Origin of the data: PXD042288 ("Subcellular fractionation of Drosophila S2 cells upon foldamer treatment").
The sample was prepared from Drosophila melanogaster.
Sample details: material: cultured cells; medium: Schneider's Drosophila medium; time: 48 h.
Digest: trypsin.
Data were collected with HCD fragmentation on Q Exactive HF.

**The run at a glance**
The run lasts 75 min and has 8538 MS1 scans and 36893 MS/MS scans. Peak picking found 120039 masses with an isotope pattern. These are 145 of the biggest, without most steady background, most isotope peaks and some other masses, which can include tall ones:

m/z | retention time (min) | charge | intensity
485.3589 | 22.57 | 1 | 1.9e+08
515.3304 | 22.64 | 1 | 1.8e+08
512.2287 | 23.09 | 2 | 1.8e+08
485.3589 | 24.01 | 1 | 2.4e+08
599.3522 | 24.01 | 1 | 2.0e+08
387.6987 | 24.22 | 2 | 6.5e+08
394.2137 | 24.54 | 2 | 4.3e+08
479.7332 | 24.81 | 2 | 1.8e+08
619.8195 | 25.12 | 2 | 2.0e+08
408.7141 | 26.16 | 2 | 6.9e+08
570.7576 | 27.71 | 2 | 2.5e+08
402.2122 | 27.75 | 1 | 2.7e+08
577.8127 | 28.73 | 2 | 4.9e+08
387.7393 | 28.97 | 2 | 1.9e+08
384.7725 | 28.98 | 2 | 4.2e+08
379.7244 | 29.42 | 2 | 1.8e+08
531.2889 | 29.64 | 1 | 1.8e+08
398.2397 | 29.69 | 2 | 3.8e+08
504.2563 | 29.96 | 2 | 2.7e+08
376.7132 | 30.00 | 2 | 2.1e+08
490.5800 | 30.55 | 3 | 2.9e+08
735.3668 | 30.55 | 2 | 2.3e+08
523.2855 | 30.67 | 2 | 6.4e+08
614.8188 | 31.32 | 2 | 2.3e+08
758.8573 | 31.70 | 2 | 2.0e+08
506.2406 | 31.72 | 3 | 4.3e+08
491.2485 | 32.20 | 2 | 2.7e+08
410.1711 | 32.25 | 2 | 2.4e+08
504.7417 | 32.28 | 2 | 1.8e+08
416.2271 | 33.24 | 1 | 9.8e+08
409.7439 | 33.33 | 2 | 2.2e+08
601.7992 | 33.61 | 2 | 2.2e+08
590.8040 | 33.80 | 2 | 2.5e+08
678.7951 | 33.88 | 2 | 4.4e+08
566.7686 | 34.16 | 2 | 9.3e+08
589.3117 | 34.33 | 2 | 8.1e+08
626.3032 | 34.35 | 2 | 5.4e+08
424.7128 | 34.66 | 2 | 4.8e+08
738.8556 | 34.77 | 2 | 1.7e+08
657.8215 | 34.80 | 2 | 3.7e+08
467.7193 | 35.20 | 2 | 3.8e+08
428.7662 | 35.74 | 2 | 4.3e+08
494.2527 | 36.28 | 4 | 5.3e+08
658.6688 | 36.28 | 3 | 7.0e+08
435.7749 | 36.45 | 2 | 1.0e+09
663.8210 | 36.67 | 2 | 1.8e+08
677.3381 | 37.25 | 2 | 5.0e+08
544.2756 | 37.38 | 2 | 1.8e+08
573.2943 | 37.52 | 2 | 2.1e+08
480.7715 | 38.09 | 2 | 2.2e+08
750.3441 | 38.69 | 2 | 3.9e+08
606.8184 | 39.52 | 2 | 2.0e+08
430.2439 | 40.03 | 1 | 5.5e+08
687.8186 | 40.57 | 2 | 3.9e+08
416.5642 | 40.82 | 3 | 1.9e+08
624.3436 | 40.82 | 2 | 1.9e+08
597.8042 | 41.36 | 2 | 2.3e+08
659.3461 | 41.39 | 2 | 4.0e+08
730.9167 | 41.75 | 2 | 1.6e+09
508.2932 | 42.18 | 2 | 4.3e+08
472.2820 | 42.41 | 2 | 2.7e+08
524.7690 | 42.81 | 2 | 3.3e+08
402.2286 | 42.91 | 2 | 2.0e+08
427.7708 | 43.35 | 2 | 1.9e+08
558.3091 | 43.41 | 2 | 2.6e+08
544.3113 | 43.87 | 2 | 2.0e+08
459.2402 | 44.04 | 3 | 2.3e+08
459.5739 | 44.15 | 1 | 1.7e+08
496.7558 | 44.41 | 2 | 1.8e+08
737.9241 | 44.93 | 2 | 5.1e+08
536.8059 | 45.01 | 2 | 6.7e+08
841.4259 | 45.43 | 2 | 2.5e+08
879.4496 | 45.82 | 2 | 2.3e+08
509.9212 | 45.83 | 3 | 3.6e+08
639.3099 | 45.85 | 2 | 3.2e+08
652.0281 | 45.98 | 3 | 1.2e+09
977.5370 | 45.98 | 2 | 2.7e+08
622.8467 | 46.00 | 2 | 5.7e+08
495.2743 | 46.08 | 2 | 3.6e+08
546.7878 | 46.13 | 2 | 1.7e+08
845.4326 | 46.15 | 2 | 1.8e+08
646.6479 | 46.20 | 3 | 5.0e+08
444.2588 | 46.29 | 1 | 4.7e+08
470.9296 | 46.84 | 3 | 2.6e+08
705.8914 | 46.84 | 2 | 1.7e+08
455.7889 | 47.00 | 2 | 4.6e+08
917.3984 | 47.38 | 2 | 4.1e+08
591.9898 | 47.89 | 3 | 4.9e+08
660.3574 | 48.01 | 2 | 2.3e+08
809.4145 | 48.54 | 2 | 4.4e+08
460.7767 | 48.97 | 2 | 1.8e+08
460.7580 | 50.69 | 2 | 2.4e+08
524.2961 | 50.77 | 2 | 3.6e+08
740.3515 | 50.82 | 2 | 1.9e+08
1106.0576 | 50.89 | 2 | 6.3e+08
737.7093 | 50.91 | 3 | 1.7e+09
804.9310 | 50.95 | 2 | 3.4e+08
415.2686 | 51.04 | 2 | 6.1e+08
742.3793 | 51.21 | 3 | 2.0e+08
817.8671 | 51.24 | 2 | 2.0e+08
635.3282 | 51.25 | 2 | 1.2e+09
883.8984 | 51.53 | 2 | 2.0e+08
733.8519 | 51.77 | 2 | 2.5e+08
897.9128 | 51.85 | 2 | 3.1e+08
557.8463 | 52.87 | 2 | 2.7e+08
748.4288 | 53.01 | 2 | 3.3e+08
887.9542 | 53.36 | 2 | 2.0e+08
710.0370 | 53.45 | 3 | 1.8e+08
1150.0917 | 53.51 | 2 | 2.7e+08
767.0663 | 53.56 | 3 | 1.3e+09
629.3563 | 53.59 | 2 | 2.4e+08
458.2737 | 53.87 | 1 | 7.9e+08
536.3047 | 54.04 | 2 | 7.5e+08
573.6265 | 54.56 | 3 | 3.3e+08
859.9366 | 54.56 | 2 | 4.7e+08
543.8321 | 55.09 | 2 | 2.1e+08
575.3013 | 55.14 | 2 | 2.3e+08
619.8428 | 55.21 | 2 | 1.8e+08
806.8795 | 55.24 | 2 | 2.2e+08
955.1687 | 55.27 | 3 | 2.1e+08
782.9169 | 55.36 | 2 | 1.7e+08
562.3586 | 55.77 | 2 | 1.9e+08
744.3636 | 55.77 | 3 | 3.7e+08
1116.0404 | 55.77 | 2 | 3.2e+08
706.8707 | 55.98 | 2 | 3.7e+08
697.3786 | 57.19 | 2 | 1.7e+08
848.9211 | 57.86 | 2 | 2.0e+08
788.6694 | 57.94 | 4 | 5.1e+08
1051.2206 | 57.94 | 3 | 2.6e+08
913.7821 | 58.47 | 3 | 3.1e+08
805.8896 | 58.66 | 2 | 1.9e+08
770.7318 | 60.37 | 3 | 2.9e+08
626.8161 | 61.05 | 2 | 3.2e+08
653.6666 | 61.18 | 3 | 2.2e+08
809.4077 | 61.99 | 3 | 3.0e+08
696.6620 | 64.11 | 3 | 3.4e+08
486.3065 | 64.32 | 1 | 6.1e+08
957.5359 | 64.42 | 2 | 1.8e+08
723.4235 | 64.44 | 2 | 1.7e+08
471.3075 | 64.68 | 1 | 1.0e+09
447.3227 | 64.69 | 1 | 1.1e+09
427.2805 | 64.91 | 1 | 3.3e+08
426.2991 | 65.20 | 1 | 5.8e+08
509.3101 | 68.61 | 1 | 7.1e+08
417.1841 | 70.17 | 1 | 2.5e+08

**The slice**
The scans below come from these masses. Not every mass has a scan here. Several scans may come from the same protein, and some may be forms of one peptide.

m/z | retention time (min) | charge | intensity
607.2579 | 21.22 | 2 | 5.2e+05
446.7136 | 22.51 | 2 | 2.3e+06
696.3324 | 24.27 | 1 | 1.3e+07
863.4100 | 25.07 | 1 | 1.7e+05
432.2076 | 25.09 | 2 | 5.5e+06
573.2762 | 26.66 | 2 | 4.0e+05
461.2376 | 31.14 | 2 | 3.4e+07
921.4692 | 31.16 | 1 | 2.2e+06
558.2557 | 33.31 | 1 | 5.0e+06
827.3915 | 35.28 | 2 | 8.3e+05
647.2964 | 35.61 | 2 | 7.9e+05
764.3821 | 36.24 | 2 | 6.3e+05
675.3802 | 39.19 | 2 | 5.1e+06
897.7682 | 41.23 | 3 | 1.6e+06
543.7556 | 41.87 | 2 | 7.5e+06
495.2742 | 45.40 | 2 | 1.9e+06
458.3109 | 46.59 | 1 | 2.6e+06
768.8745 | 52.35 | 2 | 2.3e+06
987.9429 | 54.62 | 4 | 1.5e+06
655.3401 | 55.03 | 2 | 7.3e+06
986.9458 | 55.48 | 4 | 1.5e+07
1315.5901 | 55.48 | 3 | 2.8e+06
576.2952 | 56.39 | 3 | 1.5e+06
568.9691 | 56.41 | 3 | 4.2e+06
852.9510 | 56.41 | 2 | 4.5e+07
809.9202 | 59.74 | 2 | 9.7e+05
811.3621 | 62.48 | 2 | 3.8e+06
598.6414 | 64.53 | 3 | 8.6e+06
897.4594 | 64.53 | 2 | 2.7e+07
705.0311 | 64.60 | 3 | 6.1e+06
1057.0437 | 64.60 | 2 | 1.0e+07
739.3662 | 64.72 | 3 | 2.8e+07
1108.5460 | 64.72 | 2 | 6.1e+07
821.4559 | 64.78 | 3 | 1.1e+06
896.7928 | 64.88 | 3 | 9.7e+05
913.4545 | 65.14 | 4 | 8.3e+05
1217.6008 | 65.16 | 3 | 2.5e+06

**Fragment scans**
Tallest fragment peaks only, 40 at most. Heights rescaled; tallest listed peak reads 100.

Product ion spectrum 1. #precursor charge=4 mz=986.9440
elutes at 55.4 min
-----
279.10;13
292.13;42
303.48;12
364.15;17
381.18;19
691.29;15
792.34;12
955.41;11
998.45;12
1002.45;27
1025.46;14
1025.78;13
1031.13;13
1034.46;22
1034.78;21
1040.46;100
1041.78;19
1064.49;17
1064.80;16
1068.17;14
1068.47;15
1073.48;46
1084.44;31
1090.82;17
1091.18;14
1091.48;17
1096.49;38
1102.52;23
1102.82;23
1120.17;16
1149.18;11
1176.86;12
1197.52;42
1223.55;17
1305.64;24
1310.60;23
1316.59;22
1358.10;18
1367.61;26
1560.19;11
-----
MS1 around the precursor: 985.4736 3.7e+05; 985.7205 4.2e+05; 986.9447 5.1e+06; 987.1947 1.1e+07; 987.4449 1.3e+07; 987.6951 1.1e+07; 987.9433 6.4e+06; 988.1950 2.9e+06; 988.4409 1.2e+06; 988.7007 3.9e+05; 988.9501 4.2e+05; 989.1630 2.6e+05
Sequence: DYFGAHTYELLGQEGQFHHTNWTGTGGNVSASTYQA
Confidence: 0.90
Fragment annotation: y3+ = 381.18 | y20++ = 1068.47 | b2+ = 279.10 | b6+ = 691.29 | b7+ = 792.34 | b8+ = 955.41 | b9+ = 1084.44 | b10+ = 1197.52 | b11+ = 1310.60 | b12+ = 1367.61 | b21++ = 1223.55 | b22++ = 1316.59 | b27+++ = 1002.45 | b28++ = 1560.19 | b28+++ = 1040.46 | b29+++ = 1073.48 | y3-NH3+ = 364.15 | b23-H2O++ = 1358.10 | int YQ = 292.13

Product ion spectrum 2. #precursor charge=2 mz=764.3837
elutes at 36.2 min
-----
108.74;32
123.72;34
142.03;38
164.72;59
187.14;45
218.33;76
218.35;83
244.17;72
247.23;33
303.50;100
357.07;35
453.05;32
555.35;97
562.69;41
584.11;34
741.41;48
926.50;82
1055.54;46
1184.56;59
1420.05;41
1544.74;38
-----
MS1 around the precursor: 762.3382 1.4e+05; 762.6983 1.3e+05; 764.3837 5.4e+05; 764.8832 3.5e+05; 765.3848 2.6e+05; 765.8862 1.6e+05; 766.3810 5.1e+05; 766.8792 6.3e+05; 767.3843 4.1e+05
Sequence: LTEEEANADPITPK
Confidence: 0.90
Fragment annotation: y2+ = 244.17 | y5+ = 555.35 | y7+ = 741.41 | y9+ = 926.50 | y10+ = 1055.54 | a2+ = 187.14

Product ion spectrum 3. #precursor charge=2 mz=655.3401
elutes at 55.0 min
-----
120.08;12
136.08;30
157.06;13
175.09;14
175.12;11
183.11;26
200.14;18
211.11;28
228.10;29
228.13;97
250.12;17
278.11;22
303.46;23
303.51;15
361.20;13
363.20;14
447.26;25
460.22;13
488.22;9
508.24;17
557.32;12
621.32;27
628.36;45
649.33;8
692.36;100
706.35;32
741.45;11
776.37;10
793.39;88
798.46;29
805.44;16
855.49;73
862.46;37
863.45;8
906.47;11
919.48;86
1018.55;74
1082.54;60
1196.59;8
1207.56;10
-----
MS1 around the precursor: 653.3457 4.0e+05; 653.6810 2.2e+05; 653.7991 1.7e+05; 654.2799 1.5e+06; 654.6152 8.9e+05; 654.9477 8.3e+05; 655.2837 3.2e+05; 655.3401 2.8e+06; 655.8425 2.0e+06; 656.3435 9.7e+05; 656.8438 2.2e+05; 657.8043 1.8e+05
Sequence: LNYGGIALM[Oxidation]WR
Confidence: 0.99
Fragment annotation: y1+ = 175.12 | y2+ = 361.20 | y3+ = 508.24 | y4+ = 621.32 | y5+ = 692.36 | y6+ = 805.44 | y7+ = 862.46 | y8+ = 919.48 | y9+ = 1082.54 | y10+ = 1196.59 | b2+ = 228.13 | y4-CH4SO+ = 557.32 | y5-CH4SO+ = 628.36 | y6-CH4SO+ = 741.45 | y7-CH4SO+ = 798.46 | y8-CH4SO+ = 855.49 | y9-CH4SO+ = 1018.55 | b2-NH3+ = 211.11 | b5-NH3+ = 488.22 | a2+ = 200.14 | a3+ = 363.20 | int NY-CO = 250.12 | int NY = 278.11 | immonium Y = 136.08

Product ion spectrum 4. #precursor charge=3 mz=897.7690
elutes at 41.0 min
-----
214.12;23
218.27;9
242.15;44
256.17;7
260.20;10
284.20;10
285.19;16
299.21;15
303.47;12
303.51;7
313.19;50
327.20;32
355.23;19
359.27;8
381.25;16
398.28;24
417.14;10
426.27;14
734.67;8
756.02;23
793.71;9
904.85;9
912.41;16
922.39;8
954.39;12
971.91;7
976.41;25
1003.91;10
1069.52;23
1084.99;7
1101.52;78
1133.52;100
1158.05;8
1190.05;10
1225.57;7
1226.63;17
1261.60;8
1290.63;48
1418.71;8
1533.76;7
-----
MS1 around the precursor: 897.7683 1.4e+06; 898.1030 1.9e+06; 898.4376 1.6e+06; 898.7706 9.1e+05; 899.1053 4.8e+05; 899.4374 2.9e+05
Sequence: VAAALPGM[Oxidation]DSTENKPSEDM[Oxidation]QEVVLK
Confidence: 0.90
Fragment annotation: y2+ = 260.20 | y3+ = 359.27 | y11+ = 1290.63 | y12+ = 1418.71 | y19++ = 1084.99 | y20++ = 1133.52 | y21++ = 1190.05 | y22++ = 1225.57 | b3+ = 242.15 | b4+ = 313.19 | b5+ = 426.27 | y11-CH4SO+ = 1226.63 | y20-CH4SO++ = 1101.52 | y21-CH4SO++ = 1158.05 | a4+ = 285.19 | a5+ = 398.28 | int AAA = 214.12 | int AAL = 256.17 | int AAAL = 327.20 | int PGM[Oxidation]D = 417.14

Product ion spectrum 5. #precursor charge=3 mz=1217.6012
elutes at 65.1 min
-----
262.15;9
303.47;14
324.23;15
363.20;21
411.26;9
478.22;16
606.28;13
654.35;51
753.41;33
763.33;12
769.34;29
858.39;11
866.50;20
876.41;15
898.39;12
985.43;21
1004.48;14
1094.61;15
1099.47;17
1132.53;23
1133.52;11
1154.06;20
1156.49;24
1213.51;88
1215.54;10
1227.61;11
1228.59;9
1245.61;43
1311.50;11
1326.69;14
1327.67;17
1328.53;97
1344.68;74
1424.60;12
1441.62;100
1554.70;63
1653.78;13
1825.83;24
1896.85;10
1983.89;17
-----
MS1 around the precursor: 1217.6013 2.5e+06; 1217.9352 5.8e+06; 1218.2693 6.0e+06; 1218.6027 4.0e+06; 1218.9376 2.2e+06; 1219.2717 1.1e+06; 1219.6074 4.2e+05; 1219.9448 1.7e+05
Sequence: AGSAVDDFIQQLVPLLSAGDVIIDGGNSEYQDTSR
Confidence: 0.99
Fragment annotation: y2+ = 262.15 | y3+ = 363.20 | y4+ = 478.22 | y5+ = 606.28 | y6+ = 769.34 | y7+ = 898.39 | y8+ = 985.43 | y9+ = 1099.47 | y10+ = 1156.49 | y11+ = 1213.51 | y12+ = 1328.53 | y13+ = 1441.62 | y14+ = 1554.70 | y15+ = 1653.78 | y17+ = 1825.83 | y18+ = 1896.85 | y19+ = 1983.89 | y22++ = 1154.06 | b8+ = 763.33 | b9+ = 876.41 | b10+ = 1004.48 | b11+ = 1132.53 | b12+ = 1245.61 | b13+ = 1344.68 | y12-NH3+ = 1311.50 | y13-NH3+ = 1424.60 | b9-H2O+ = 858.39 | b12-H2O+ = 1227.61 | b12-NH3+ = 1228.59 | b13-H2O+ = 1326.69 | b13-NH3+ = 1327.67 | int PLL = 324.23 | int PLLS = 411.26

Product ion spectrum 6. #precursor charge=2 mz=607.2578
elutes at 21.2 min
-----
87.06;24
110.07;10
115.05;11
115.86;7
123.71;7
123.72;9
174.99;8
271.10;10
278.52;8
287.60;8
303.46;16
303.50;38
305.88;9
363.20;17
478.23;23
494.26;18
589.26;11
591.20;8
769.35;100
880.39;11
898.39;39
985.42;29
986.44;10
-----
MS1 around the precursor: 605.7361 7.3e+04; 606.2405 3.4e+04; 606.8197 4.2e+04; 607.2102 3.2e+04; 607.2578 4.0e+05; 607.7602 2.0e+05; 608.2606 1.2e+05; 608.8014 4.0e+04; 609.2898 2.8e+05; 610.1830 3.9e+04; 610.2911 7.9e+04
Against scan 5, the neutral mass is about 2437.28 Da lighter. The peaks in common include that scan's y3+, y4+, y6+, y7+ and y8+.
Sequence: GGNSEYQDTSR
Confidence: 0.99
Fragment annotation: y3+ = 363.20 | y4+ = 478.23 | y6+ = 769.35 | y7+ = 898.39 | y8+ = 985.42 | b2+ = 115.05 | y5-NH3+ = 589.26 | y7-H2O+ = 880.39 | b6-NH3+ = 591.20 | a2+ = 87.06

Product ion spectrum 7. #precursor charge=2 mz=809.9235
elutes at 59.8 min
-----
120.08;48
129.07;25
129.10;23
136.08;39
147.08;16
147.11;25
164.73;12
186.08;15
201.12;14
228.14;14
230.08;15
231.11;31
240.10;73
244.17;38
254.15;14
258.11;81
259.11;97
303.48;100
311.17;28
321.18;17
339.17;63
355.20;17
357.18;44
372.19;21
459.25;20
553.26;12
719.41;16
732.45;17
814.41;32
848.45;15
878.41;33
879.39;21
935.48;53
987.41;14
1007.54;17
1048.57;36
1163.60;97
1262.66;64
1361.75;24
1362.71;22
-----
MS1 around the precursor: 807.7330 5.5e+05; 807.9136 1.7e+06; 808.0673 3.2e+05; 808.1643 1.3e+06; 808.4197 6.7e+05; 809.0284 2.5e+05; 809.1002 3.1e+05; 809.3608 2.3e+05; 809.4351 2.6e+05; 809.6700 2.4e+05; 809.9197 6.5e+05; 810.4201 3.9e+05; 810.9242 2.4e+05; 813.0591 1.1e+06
Sequence: EQVVDLSEFLSQPK
Confidence: 0.99
Fragment annotation: y1+ = 147.11 | y2+ = 244.17 | y4+ = 459.25 | y6+ = 719.41 | y7+ = 848.45 | y8+ = 935.48 | y9+ = 1048.57 | y10+ = 1163.60 | y11+ = 1262.66 | y12+ = 1361.75 | b2+ = 258.11 | b3+ = 357.18 | y1-H2O+ = 129.10 | y3-NH3+ = 355.20 | b2-H2O+ = 240.10 | b3-H2O+ = 339.17 | b5-H2O+ = 553.26 | int LS = 201.12 | int QV = 228.14 | immonium F = 120.08

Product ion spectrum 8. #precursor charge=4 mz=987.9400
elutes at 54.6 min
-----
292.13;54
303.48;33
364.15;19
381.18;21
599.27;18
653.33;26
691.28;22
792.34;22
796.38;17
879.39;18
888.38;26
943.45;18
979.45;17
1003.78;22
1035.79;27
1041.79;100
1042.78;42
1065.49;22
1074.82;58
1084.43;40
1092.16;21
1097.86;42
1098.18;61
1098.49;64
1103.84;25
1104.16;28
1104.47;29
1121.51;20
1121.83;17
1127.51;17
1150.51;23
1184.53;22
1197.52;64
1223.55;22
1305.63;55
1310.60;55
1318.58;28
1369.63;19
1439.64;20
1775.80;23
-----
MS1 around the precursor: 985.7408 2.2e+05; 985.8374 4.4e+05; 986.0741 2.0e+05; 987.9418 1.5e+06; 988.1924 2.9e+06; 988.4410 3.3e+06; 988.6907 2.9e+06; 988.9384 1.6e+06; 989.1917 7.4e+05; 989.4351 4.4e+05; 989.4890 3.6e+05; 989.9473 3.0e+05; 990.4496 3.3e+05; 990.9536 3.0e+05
Sequence: DYFGAHTYELLGQEGQFHHTNW[Trp->Kynurenin]TGTGGNVSASTYQA
Confidence: 0.35
Fragment annotation: y3+ = 381.18 | b6+ = 691.28 | b7+ = 792.34 | b9+ = 1084.43 | b10+ = 1197.52 | b10++ = 599.27 | b11+ = 1310.60 | b21++ = 1223.55 | b22++ = 1318.58 | b22+++ = 879.39 | b27+++ = 1003.78 | b28+++ = 1041.79 | b29+++ = 1074.82 | b30+++ = 1103.84 | b31+++ = 1127.51 | y3-NH3+ = 364.15 | y10-H2O+ = 979.45 | b25-NH3++ = 1439.64 | b33-H2O++ = 1775.80 | int W[Trp->Kynurenin]T = 292.13

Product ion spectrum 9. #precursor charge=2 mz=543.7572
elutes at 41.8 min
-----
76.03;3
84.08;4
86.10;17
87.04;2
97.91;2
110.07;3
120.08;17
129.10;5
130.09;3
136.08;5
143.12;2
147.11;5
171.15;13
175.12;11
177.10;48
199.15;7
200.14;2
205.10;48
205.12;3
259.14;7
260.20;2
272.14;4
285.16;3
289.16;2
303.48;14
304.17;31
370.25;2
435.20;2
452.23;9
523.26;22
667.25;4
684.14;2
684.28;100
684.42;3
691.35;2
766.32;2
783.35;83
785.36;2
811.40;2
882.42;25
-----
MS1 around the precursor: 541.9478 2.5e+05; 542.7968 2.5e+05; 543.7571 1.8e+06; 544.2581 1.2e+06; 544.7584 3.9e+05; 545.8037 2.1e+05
Sequence: GFVVC[+58.0055]AYNR
Confidence: 0.90
Fragment annotation: y1+ = 175.12 | y2+ = 289.16 | y3+ = 452.23 | y4+ = 523.26 | y5+ = 684.28 | y6+ = 783.35 | y7+ = 882.42 | b2+ = 205.10 | b3+ = 304.17 | y2-NH3+ = 272.14 | y3-NH3+ = 435.20 | y5-NH3+ = 667.25 | y6-NH3+ = 766.32 | a2+ = 177.10 | int VV-CO = 171.15 | int VV = 199.15 | immonium F = 120.08 | immonium Y = 136.08

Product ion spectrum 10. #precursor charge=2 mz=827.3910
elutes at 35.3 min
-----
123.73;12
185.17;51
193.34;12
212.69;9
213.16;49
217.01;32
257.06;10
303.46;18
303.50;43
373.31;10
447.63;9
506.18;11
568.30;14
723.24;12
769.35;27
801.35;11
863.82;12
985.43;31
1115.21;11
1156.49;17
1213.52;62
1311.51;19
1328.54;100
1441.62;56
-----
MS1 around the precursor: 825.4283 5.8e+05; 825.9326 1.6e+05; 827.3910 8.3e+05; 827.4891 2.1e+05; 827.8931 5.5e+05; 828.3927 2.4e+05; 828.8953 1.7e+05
Against scan 5, the neutral mass is about 1997.01 Da lighter. Recurring here: that scan's y6+, y8+, y10+, y11+, y12+ and y13+.
Sequence: VIIDGGNSEYQDTSR
Confidence: 0.90
Fragment annotation: y6+ = 769.35 | y8+ = 985.43 | y10+ = 1156.49 | y11+ = 1213.52 | y12+ = 1328.54 | y13+ = 1441.62 | b2+ = 213.16 | y12-NH3+ = 1311.51 | a2+ = 185.17

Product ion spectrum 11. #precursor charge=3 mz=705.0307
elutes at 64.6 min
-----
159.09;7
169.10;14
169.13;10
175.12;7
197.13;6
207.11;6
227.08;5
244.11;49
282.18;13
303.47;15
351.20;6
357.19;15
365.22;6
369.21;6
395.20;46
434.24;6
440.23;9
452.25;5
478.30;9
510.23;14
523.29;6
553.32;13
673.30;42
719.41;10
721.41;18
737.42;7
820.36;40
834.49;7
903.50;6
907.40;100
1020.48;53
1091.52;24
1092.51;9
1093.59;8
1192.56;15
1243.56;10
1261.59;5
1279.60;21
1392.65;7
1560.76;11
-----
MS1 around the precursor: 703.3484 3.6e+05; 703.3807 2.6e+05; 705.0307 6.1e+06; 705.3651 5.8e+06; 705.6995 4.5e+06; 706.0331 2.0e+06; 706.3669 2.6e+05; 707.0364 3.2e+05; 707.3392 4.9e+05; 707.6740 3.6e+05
Sequence: WGIPVPALSTALSFYDGYR
Confidence: 0.99
Fragment annotation: y1+ = 175.12 | y3+ = 395.20 | y4+ = 510.23 | y5+ = 673.30 | y6+ = 820.36 | y7+ = 907.40 | y8+ = 1020.48 | y9+ = 1091.52 | y10+ = 1192.56 | y11+ = 1279.60 | y14+ = 1560.76 | b2+ = 244.11 | b3+ = 357.19 | b5+ = 553.32 | b7+ = 721.41 | b8+ = 834.49 | b11+ = 1093.59 | y11-H2O+ = 1261.59 | b9-H2O+ = 903.50 | int PA = 169.10 | int PV-CO = 169.13 | int PV = 197.13 | int PAL = 282.18 | int PVPA = 365.22 | int PALS = 369.21 | int PVPAL = 478.30 | immonium W = 159.09

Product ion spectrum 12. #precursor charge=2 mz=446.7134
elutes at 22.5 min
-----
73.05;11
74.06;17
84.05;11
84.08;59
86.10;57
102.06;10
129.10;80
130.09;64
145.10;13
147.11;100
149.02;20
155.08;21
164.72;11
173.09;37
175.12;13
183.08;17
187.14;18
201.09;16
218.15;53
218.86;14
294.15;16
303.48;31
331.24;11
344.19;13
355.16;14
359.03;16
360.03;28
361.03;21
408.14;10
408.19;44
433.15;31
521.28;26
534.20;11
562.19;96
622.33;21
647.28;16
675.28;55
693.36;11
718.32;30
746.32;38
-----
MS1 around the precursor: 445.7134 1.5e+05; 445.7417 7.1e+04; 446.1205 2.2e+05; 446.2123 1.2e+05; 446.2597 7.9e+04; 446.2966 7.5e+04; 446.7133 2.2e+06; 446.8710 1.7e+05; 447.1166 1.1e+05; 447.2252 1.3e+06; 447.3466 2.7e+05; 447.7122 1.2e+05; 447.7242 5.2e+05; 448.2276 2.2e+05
Sequence: RC[+58.0055]DELAK
Confidence: 0.90
Fragment annotation: y1+ = 147.11 | y2+ = 218.15 | y3+ = 331.24 | b3+ = 433.15 | b4+ = 562.19 | b5+ = 675.28 | b6+ = 746.32 | y1-H2O+ = 129.10 | y1-NH3+ = 130.09 | y6-H2O+ = 718.32 | a4+ = 534.20 | a5+ = 647.28 | immonium E-H2O = 84.05 | immonium K-NH3 = 84.08 | immonium L/I = 86.10 | immonium E = 102.06

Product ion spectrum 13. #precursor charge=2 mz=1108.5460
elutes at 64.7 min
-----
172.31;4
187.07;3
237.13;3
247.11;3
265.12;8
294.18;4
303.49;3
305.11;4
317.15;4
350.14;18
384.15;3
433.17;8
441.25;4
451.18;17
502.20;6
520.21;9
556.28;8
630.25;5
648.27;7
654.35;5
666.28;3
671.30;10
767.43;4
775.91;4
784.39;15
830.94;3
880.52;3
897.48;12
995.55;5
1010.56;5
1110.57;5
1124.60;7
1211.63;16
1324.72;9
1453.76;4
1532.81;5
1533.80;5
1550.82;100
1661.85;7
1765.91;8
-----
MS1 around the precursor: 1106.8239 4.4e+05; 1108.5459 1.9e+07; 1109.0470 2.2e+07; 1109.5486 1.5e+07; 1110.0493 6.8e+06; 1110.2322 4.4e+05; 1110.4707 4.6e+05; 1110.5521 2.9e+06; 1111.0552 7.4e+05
Sequence: DAYTSQPELSNLLLDDFFK
Confidence: 0.99
Fragment annotation: y2+ = 294.18 | y3+ = 441.25 | y4+ = 556.28 | y5+ = 671.30 | y6+ = 784.39 | y7+ = 897.48 | y8+ = 1010.56 | y9+ = 1124.60 | y10+ = 1211.63 | y11+ = 1324.72 | y12+ = 1453.76 | y13+ = 1550.82 | y13++ = 775.91 | y15+ = 1765.91 | b2+ = 187.07 | b3+ = 350.14 | b4+ = 451.18 | b6+ = 666.28 | y11-NH3++ = 654.35 | y13-H2O+ = 1532.81 | y14-NH3+ = 1661.85 | y14-H2O++ = 830.94 | b4-H2O+ = 433.17 | b5-H2O+ = 520.21 | b6-H2O+ = 648.27 | int YT-CO = 237.13 | int YT-H2O = 247.11 | int YT = 265.12 | int TSQ = 317.15 | y13-H2O+ M+1 = 1533.80

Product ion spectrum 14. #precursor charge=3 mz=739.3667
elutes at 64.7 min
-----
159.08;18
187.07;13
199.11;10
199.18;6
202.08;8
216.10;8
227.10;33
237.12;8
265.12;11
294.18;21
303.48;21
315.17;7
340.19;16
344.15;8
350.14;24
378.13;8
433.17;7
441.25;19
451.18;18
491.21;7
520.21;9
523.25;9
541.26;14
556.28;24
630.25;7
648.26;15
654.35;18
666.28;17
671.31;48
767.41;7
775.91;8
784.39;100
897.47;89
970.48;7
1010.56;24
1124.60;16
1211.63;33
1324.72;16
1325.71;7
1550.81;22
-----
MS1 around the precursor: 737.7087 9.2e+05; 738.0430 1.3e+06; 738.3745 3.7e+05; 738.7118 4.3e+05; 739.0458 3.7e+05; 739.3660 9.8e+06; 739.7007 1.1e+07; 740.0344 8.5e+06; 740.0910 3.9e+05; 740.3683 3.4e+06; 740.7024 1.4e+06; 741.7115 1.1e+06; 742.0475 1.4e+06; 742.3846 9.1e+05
Same neutral mass as scan 13, in a different charge state and at about the same time. The peaks in common include that scan's y6+, y7+, y8+, y9+, y10+, y11+, y13+ and y13++.
Sequence: DAYTSQPELSNLLLDDFFK
Confidence: 0.99
Fragment annotation: y2+ = 294.18 | y3+ = 441.25 | y4+ = 556.28 | y5+ = 671.31 | y6+ = 784.39 | y7+ = 897.47 | y8+ = 1010.56 | y9+ = 1124.60 | y10+ = 1211.63 | y11+ = 1324.72 | y13+ = 1550.81 | y13++ = 775.91 | b2+ = 187.07 | b3+ = 350.14 | b4+ = 451.18 | b6+ = 666.28 | y11-NH3++ = 654.35 | b4-H2O+ = 433.17 | b5-H2O+ = 520.21 | b6-H2O+ = 648.26 | a2+ = 159.08 | int PE-CO = 199.11 | int SN = 202.08 | int SQ = 216.10 | int PE = 227.10 | int YT-CO = 237.12 | int YT = 265.12 | int LSN = 315.17 | int PEL = 340.19 | int LDD = 344.15 | int DDF = 378.13 | int LDDF = 491.21 | int PELSN = 541.26

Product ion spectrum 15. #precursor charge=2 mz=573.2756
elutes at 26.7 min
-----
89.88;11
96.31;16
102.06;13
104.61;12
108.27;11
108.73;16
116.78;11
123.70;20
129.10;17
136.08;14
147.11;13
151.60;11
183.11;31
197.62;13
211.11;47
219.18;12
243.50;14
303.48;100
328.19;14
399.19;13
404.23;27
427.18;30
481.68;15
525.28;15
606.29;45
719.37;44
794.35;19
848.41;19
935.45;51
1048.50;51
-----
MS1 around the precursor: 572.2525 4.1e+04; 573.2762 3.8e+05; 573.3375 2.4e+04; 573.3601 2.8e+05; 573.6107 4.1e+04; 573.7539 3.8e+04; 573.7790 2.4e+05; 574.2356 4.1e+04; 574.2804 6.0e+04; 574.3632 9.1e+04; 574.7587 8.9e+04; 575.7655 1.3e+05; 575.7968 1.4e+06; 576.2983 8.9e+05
Sequence: [Gln->pyro-Glu]-QVSTEEGERK
Confidence: 0.90
Fragment annotation: y1+ = 147.11 | y7+ = 848.41 | y8+ = 935.45 | b2+ = 211.11 | b4+ = 399.19 | y1-H2O+ = 129.10 | a2+ = 183.11 | immonium E = 102.06

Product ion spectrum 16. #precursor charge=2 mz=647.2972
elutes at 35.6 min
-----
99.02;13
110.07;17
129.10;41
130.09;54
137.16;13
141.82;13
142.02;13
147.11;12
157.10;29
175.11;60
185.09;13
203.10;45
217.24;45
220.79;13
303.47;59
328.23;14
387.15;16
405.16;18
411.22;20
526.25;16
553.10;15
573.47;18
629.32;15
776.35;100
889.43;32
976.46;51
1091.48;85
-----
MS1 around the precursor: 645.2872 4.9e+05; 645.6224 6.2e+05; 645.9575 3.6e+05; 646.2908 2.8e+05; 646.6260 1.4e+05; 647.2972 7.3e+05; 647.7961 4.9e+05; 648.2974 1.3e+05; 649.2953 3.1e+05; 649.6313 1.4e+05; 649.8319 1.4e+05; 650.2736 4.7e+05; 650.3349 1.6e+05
Sequence: TTDSLSYDYTK
Confidence: 0.99
Fragment annotation: y1+ = 147.11 | y3+ = 411.22 | y4+ = 526.25 | y6+ = 776.35 | y7+ = 889.43 | y8+ = 976.46 | y9+ = 1091.48 | b2+ = 203.10 | b4+ = 405.16 | y1-H2O+ = 129.10 | y1-NH3+ = 130.09 | b2-H2O+ = 185.09 | b4-H2O+ = 387.15 | a2+ = 175.11

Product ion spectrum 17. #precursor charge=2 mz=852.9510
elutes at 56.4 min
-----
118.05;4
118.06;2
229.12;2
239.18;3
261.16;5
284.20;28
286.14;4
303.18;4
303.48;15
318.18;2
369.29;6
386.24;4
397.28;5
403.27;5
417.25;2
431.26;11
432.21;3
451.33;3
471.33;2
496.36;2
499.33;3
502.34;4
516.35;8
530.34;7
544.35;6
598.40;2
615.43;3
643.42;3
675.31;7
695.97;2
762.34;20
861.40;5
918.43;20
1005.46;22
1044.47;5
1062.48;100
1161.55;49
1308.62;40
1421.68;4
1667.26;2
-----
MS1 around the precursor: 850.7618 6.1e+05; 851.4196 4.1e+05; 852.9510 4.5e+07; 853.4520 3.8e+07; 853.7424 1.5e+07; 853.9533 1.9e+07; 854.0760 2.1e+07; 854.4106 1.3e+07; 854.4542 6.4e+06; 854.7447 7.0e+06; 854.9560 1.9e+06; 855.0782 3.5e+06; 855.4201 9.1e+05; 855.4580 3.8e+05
Sequence: LGLLFVGSGVSGGEEGAR
Confidence: 0.99
Fragment annotation: y3+ = 303.18 | y7+ = 675.31 | y8+ = 762.34 | y9+ = 861.40 | y10+ = 918.43 | y11+ = 1005.46 | y12+ = 1062.48 | y13+ = 1161.55 | y14+ = 1308.62 | b3+ = 284.20 | b4+ = 397.28 | b5+ = 544.35 | b6+ = 643.42 | y12-H2O+ = 1044.47 | a4+ = 369.29 | a5+ = 516.35 | a6+ = 615.43 | int LF = 261.16 | int LFVG = 417.25 | int GLLF = 431.26

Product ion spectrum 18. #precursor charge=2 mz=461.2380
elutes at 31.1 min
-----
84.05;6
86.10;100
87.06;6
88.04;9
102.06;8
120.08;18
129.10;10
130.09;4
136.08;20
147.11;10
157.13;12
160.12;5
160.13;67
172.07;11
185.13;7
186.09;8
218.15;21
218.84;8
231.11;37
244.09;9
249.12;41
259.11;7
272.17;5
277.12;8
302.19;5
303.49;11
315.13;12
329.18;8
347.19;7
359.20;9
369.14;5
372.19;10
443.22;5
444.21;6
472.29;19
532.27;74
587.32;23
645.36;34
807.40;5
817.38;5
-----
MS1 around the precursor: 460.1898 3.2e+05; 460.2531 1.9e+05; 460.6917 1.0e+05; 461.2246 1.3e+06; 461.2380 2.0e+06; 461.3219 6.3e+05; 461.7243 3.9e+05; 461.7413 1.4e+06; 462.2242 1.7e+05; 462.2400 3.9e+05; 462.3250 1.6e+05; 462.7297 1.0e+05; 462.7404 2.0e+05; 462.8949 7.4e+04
Sequence: EFLANEAK
Confidence: 0.99
Fragment annotation: y1+ = 147.11 | y2+ = 218.15 | y3+ = 347.19 | y5+ = 532.27 | y6+ = 645.36 | b2+ = 277.12 | y1-H2O+ = 129.10 | y1-NH3+ = 130.09 | y3-H2O+ = 329.18 | y4-NH3+ = 444.21 | b2-H2O+ = 259.11 | b3-H2O+ = 372.19 | b4-H2O+ = 443.22 | a1+ = 102.06 | a2+ = 249.12 | int LA-CO = 157.13 | int LA = 185.13 | int AN = 186.09 | int NE = 244.09 | int ANE = 315.13 | immonium E-H2O = 84.05 | immonium L/I = 86.10 | immonium N = 87.06 | immonium F = 120.08

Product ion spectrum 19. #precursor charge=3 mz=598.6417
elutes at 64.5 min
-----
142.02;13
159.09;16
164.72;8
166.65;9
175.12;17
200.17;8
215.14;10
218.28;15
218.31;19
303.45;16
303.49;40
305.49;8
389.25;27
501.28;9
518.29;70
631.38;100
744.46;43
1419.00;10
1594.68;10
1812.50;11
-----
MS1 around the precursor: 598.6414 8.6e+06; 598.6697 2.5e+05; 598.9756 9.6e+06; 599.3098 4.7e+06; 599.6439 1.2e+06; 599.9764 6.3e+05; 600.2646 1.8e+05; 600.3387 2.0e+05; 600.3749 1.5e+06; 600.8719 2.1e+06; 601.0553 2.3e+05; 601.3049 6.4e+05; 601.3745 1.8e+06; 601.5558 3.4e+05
Sequence: WNSAELDSFLIEITR
Confidence: 0.90
Fragment annotation: y1+ = 175.12 | y3+ = 389.25 | y4+ = 518.29 | y5+ = 631.38 | y6+ = 744.46 | int IT = 215.14 | immonium W = 159.09

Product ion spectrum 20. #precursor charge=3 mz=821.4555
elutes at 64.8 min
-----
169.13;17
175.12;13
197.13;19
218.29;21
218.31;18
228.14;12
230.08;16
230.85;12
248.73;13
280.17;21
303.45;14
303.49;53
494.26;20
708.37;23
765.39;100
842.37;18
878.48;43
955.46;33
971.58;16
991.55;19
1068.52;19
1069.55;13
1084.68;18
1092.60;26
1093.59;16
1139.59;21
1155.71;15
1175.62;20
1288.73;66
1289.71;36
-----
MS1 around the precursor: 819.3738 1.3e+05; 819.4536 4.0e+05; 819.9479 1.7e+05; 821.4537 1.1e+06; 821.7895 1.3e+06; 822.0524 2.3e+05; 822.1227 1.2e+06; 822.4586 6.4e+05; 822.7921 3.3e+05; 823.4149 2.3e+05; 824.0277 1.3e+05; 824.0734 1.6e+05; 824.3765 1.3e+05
Sequence: WTAIAALQYGVPVTLIGEAVFSR
Confidence: 0.90
Fragment annotation: y1+ = 175.12 | y6+ = 708.37 | y7+ = 765.39 | y8+ = 878.48 | y9+ = 991.55 | y10+ = 1092.60 | y12+ = 1288.73

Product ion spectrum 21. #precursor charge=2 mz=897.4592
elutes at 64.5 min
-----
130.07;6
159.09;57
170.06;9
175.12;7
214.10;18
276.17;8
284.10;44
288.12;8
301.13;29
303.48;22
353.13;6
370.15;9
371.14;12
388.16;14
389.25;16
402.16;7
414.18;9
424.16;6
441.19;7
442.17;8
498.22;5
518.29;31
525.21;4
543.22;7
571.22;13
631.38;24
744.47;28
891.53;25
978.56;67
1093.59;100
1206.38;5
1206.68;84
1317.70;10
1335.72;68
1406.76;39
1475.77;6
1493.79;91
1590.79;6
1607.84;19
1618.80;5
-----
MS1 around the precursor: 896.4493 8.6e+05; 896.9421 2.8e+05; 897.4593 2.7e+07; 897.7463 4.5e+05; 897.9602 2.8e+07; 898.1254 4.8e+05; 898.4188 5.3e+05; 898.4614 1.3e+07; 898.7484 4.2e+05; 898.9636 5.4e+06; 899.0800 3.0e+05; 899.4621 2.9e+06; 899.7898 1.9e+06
The same neutral mass as scan 19, at another charge and at about the same time. Shared peaks include that scan's y1+, y3+, y4+, y5+ and y6+.
Sequence: WNSAELDSFLIEITR
Confidence: 0.99
Fragment annotation: y1+ = 175.12 | y2+ = 276.17 | y3+ = 389.25 | y4+ = 518.29 | y5+ = 631.38 | y6+ = 744.47 | y7+ = 891.53 | y8+ = 978.56 | y9+ = 1093.59 | y10+ = 1206.68 | y11+ = 1335.72 | y12+ = 1406.76 | y13+ = 1493.79 | y14+ = 1607.84 | b2+ = 301.13 | b3+ = 388.16 | y11-H2O+ = 1317.70 | y13-H2O+ = 1475.77 | y14-NH3+ = 1590.79 | b2-NH3+ = 284.10 | b3-H2O+ = 370.15 | b3-NH3+ = 371.14 | b4-H2O+ = 441.19 | b4-NH3+ = 442.17 | b5-NH3+ = 571.22 | int SAE = 288.12 | int NSAE = 402.16 | immonium W = 159.09

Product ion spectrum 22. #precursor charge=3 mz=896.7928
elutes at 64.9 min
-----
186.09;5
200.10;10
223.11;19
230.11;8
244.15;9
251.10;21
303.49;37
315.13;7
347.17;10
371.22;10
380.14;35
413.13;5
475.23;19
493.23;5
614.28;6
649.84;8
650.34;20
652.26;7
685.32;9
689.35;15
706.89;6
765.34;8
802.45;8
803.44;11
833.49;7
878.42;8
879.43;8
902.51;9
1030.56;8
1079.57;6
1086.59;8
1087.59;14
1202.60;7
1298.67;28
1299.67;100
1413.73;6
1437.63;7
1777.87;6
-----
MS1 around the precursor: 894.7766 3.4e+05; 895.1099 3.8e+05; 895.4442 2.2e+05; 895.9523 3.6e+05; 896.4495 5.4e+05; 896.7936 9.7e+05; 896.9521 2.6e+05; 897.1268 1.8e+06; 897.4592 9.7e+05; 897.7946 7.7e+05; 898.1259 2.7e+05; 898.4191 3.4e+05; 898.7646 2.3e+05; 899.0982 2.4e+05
Sequence: [Acetyl]-SGQADIALIGLAVM[Oxidation]GQNLILNM[Oxidation]DEK
Confidence: 0.90
Fragment annotation: y5+ = 652.26 | y6+ = 765.34 | y7+ = 878.42 | y16+ = 1777.87 | b3+ = 315.13 | b6+ = 614.28 | b7+ = 685.32 | y7+ M+1 = 879.43

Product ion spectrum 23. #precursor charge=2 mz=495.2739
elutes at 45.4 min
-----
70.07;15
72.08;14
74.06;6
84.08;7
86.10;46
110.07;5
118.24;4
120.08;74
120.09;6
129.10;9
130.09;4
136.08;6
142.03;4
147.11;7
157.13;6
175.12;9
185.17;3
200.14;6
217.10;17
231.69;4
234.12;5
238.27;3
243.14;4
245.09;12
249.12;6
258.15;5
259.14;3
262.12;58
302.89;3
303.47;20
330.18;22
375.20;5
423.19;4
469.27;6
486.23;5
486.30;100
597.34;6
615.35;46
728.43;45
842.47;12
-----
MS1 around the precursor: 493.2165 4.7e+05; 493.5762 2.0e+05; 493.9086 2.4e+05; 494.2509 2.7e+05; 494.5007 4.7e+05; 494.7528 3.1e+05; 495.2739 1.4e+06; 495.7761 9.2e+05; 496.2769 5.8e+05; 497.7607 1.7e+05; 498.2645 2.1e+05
Sequence: FNIEPLTR
Confidence: 0.99
Fragment annotation: y1+ = 175.12 | y4+ = 486.30 | y5+ = 615.35 | y6+ = 728.43 | y7+ = 842.47 | b2+ = 262.12 | b3+ = 375.20 | y2-NH3+ = 259.14 | y4-NH3+ = 469.27 | y5-H2O+ = 597.34 | b2-NH3+ = 245.09 | a2+ = 234.12 | immonium P = 70.07 | immonium T = 74.06 | immonium L/I = 86.10 | immonium F = 120.08

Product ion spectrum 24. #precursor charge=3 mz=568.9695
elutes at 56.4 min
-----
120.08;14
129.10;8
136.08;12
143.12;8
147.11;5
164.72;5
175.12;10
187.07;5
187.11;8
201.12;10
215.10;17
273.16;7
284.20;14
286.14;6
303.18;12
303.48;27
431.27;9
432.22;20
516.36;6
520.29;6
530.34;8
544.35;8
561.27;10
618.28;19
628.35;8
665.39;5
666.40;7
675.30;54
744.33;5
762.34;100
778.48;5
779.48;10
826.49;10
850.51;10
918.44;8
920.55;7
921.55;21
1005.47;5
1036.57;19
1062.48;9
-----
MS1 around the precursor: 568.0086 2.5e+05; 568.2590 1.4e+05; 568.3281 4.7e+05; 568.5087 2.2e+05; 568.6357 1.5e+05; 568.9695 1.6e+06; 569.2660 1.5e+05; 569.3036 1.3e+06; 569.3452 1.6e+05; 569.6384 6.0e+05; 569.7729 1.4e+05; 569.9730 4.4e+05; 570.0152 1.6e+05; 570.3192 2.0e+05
Same neutral mass as scan 17, in a different charge state and at about the same time. Recurring here: that scan's b3+, b5+, y3+, y7+, y8+, y10+, y11+ and y12+.
Sequence: LGLLFVGSGVSGGEEGAR
Confidence: 0.99
Fragment annotation: y1+ = 175.12 | y3+ = 303.18 | y4+ = 432.22 | y5+ = 561.27 | y6+ = 618.28 | y7+ = 675.30 | y8+ = 762.34 | y10+ = 918.44 | y11+ = 1005.47 | y12+ = 1062.48 | b3+ = 284.20 | b5+ = 544.35 | y8-H2O+ = 744.33 | b9-H2O+ = 826.49 | a2+ = 143.12 | a5+ = 516.36 | int GE = 187.07 | int VS = 187.11 | int GLLF = 431.27 | immonium F = 120.08

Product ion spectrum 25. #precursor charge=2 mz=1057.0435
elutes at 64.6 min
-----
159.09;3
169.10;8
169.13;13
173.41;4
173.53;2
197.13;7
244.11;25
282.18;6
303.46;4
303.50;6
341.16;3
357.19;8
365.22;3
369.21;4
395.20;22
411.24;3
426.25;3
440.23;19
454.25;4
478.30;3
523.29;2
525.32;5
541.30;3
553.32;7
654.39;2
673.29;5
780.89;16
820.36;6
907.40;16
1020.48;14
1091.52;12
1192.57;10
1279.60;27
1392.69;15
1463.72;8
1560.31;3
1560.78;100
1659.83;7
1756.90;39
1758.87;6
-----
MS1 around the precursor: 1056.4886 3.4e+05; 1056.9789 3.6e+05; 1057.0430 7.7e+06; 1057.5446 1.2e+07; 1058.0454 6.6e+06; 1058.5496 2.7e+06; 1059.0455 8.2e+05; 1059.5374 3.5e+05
The same neutral mass as scan 11, at another charge and at about the same time. Shared peaks include that scan's y5+, y6+, y7+, y8+, y9+, y10+, y11+ and y14+.
Sequence: WGIPVPALSTALSFYDGYR
Confidence: 0.99
Fragment annotation: y3+ = 395.20 | y5+ = 673.29 | y6+ = 820.36 | y7+ = 907.40 | y8+ = 1020.48 | y9+ = 1091.52 | y10+ = 1192.57 | y11+ = 1279.60 | y12+ = 1392.69 | y13+ = 1463.72 | y14+ = 1560.78 | y14++ = 780.89 | y15+ = 1659.83 | y16+ = 1756.90 | b2+ = 244.11 | b3+ = 357.19 | b4+ = 454.25 | b5+ = 553.32 | a4+ = 426.25 | a5+ = 525.32 | int PA = 169.10 | int PV-CO = 169.13 | int PV = 197.13 | int PAL = 282.18 | int PVPA = 365.22 | int PVPAL = 478.30 | int PALSTA = 541.30 | immonium W = 159.09

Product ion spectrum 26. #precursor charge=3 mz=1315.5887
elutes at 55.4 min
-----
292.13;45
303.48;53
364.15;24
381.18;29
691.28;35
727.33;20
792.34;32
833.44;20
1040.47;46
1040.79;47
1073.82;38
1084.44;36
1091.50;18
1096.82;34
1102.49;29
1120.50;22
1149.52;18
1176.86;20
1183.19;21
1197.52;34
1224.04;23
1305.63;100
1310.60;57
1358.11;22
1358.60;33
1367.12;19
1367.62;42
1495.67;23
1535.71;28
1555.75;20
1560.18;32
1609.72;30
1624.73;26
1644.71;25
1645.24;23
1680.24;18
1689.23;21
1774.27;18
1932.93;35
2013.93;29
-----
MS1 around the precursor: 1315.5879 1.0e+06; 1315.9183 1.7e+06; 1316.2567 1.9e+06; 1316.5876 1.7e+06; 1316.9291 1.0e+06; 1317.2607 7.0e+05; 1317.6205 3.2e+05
Same neutral mass as scan 1, in a different charge state and at about the same time. Shared peaks include scan 1's b6+, b7+, b9+, b10+, b11+, b12+, b28++ and y3+.
Sequence: DYFGAHTYELLGQEGQFHHTNWTGTGGNVSASTYQA
Confidence: 0.90
Fragment annotation: y3+ = 381.18 | y7+ = 727.33 | b6+ = 691.28 | b7+ = 792.34 | b9+ = 1084.44 | b10+ = 1197.52 | b11+ = 1310.60 | b12+ = 1367.62 | b13+ = 1495.67 | b14+ = 1624.73 | b23++ = 1367.12 | b28++ = 1560.18 | b29++ = 1609.72 | y3-NH3+ = 364.15 | b23-H2O++ = 1358.11 | b23-NH3++ = 1358.60 | b30-NH3++ = 1644.71 | b31-NH3++ = 1680.24 | b33-NH3++ = 1774.27 | int YQ = 292.13

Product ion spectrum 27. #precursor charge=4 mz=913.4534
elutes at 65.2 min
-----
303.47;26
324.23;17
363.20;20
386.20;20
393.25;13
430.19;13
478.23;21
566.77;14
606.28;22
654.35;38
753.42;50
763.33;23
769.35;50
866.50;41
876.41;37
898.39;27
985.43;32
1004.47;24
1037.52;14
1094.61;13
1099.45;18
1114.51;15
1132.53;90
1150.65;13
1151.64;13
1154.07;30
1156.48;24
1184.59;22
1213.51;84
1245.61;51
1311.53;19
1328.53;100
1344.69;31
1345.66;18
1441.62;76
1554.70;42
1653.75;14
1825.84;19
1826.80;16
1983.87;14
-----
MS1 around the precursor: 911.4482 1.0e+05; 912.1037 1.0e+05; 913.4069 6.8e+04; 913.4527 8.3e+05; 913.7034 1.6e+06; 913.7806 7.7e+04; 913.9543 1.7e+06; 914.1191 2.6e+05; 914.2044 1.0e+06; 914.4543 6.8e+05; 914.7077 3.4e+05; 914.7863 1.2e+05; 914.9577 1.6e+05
Same neutral mass as scan 5, in a different charge state and at about the same time. The peaks in common include scan 5's y11+, y12+, y13+, y14+, y15+, y17+, y19+ and y22++.
Sequence: AGSAVDDFIQQLVPLLSAGDVIIDGGNSEYQDTSR
Confidence: 0.99
Fragment annotation: y3+ = 363.20 | y4+ = 478.23 | y5+ = 606.28 | y6+ = 769.35 | y7+ = 898.39 | y8+ = 985.43 | y9+ = 1099.45 | y10+ = 1156.48 | y11+ = 1213.51 | y12+ = 1328.53 | y13+ = 1441.62 | y14+ = 1554.70 | y15+ = 1653.75 | y17+ = 1825.84 | y19+ = 1983.87 | y22++ = 1154.07 | b5+ = 386.20 | b8+ = 763.33 | b9+ = 876.41 | b10+ = 1004.47 | b11+ = 1132.53 | b12+ = 1245.61 | b13+ = 1344.69 | y12-NH3+ = 1311.53 | b11-H2O+ = 1114.51 | int PLL = 324.23

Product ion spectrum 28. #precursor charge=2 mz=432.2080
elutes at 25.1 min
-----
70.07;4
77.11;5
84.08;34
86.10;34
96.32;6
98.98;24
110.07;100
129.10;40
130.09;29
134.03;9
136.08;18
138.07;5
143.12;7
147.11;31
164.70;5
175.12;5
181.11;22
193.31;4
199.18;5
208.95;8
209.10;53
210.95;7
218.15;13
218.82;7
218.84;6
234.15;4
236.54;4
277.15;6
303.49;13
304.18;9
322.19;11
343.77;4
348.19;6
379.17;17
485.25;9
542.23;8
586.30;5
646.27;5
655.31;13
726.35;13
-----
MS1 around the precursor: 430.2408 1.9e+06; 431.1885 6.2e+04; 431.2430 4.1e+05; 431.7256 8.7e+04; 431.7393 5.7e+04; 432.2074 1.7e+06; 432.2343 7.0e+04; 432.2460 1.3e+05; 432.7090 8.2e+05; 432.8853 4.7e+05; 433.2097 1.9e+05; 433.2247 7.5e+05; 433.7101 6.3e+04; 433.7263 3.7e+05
Sequence: HALYC[+58.0055]AK
Confidence: 0.90
Fragment annotation: y1+ = 147.11 | y2+ = 218.15 | y3+ = 379.17 | y4+ = 542.23 | y5+ = 655.31 | y6+ = 726.35 | b2+ = 209.10 | b3+ = 322.19 | b4+ = 485.25 | b5+ = 646.27 | y1-H2O+ = 129.10 | y1-NH3+ = 130.09 | b3-H2O+ = 304.18 | a2+ = 181.11 | int LY = 277.15 | int ALY = 348.19 | immonium K-NH3 = 84.08 | immonium L/I = 86.10 | immonium H = 110.07 | immonium Y = 136.08

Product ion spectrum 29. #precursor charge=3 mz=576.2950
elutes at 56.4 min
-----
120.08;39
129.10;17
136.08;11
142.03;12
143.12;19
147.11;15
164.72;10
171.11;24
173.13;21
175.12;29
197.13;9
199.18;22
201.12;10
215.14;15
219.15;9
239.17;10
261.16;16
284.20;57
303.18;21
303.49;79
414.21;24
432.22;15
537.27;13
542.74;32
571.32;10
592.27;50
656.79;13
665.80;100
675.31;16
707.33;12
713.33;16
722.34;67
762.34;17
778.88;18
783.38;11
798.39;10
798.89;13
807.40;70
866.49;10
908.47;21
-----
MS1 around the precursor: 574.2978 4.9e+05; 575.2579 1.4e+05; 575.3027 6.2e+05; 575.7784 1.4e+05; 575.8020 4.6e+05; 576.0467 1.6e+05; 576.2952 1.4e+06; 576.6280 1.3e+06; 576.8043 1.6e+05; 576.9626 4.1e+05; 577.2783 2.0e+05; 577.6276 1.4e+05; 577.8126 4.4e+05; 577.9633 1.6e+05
Sequence: unknown

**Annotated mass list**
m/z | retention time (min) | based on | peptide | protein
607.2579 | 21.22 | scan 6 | GGNSEYQDTSR | Pgd
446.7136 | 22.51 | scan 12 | RC[+58.0055]DELAK | Pgd
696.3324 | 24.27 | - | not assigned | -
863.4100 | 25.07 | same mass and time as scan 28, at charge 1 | HALYC[+58.0055]AK | Pgd
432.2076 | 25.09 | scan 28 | HALYC[+58.0055]AK | Pgd
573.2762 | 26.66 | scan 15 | [Gln->pyro-Glu]-QVSTEEGERK | Rab6
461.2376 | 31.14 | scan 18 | EFLANEAK | Pgd
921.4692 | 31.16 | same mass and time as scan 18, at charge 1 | EFLANEAK | Pgd
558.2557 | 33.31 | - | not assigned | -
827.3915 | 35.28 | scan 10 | VIIDGGNSEYQDTSR | Pgd
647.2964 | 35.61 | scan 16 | TTDSLSYDYTK | MIP12805p (C6SUU2)
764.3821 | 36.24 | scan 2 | LTEEEANADPITPK | Mettl1
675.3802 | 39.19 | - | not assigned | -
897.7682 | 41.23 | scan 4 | VAAALPGM[Oxidation]DSTENKPSEDM[Oxidation]QEVVLK | Rab6
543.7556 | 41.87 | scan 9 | GFVVC[+58.0055]AYNR | Pgd
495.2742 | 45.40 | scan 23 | FNIEPLTR | MIP12805p (C6SUU2)
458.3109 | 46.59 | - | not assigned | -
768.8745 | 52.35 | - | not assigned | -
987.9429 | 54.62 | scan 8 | DYFGAHTYELLGQEGQFHHTNW[Trp->Kynurenin]TGTGGNVSASTYQA (only a guess) | Pgd, if the peptide is right
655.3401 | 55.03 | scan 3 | LNYGGIALM[Oxidation]WR | Pgd
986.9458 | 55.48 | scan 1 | DYFGAHTYELLGQEGQFHHTNWTGTGGNVSASTYQA | Pgd
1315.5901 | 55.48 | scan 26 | DYFGAHTYELLGQEGQFHHTNWTGTGGNVSASTYQA | Pgd
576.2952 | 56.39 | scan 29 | not assigned | -
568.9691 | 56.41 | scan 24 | LGLLFVGSGVSGGEEGAR | Pgd
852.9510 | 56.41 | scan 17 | LGLLFVGSGVSGGEEGAR | Pgd
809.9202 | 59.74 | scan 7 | EQVVDLSEFLSQPK | MIP12805p (C6SUU2)
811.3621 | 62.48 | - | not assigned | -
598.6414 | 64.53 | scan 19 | WNSAELDSFLIEITR | Pgd
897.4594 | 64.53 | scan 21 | WNSAELDSFLIEITR | Pgd
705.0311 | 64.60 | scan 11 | WGIPVPALSTALSFYDGYR | Pgd
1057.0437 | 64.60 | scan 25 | WGIPVPALSTALSFYDGYR | Pgd
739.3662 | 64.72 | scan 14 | DAYTSQPELSNLLLDDFFK | Pgd
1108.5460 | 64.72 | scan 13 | DAYTSQPELSNLLLDDFFK | Pgd
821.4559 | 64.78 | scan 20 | WTAIAALQYGVPVTLIGEAVFSR | Pgd
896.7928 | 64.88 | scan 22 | [Acetyl]-SGQADIALIGLAVM[Oxidation]GQNLILNM[Oxidation]DEK | Pgd
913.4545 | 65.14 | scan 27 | AGSAVDDFIQQLVPLLSAGDVIIDGGNSEYQDTSR | Pgd
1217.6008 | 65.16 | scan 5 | AGSAVDDFIQQLVPLLSAGDVIIDGGNSEYQDTSR | Pgd

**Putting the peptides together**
- Scans 1, 3, 5, 6, 9, 10, 11, 12, 13, 14, 17, 18, 19, 20, 21, 22, 24, 25, 26, 27 and 28: 15 peptides of 6-phosphogluconate dehydrogenase, decarboxylating (Pgd, P41572). These scans cover residues 2-35, 42-49, 78-137, 222-236, 264-286, 323-329, 351-361, 376-394, 414-432 and 446-481 of its 481 residues. Scan 8 may belong here too.
- Scans 4 and 15: 2 peptides of Ras-related protein Rab6 (Rab6, O18334). These scans cover residues 134-143 and 169-193 of its 208 residues.
- Scans 7, 16 and 23: 3 peptides of MIP12805p (CG14935-RB, C6SUU2). These scans cover residues 10-20, 259-266 and 291-304 of its 341 residues.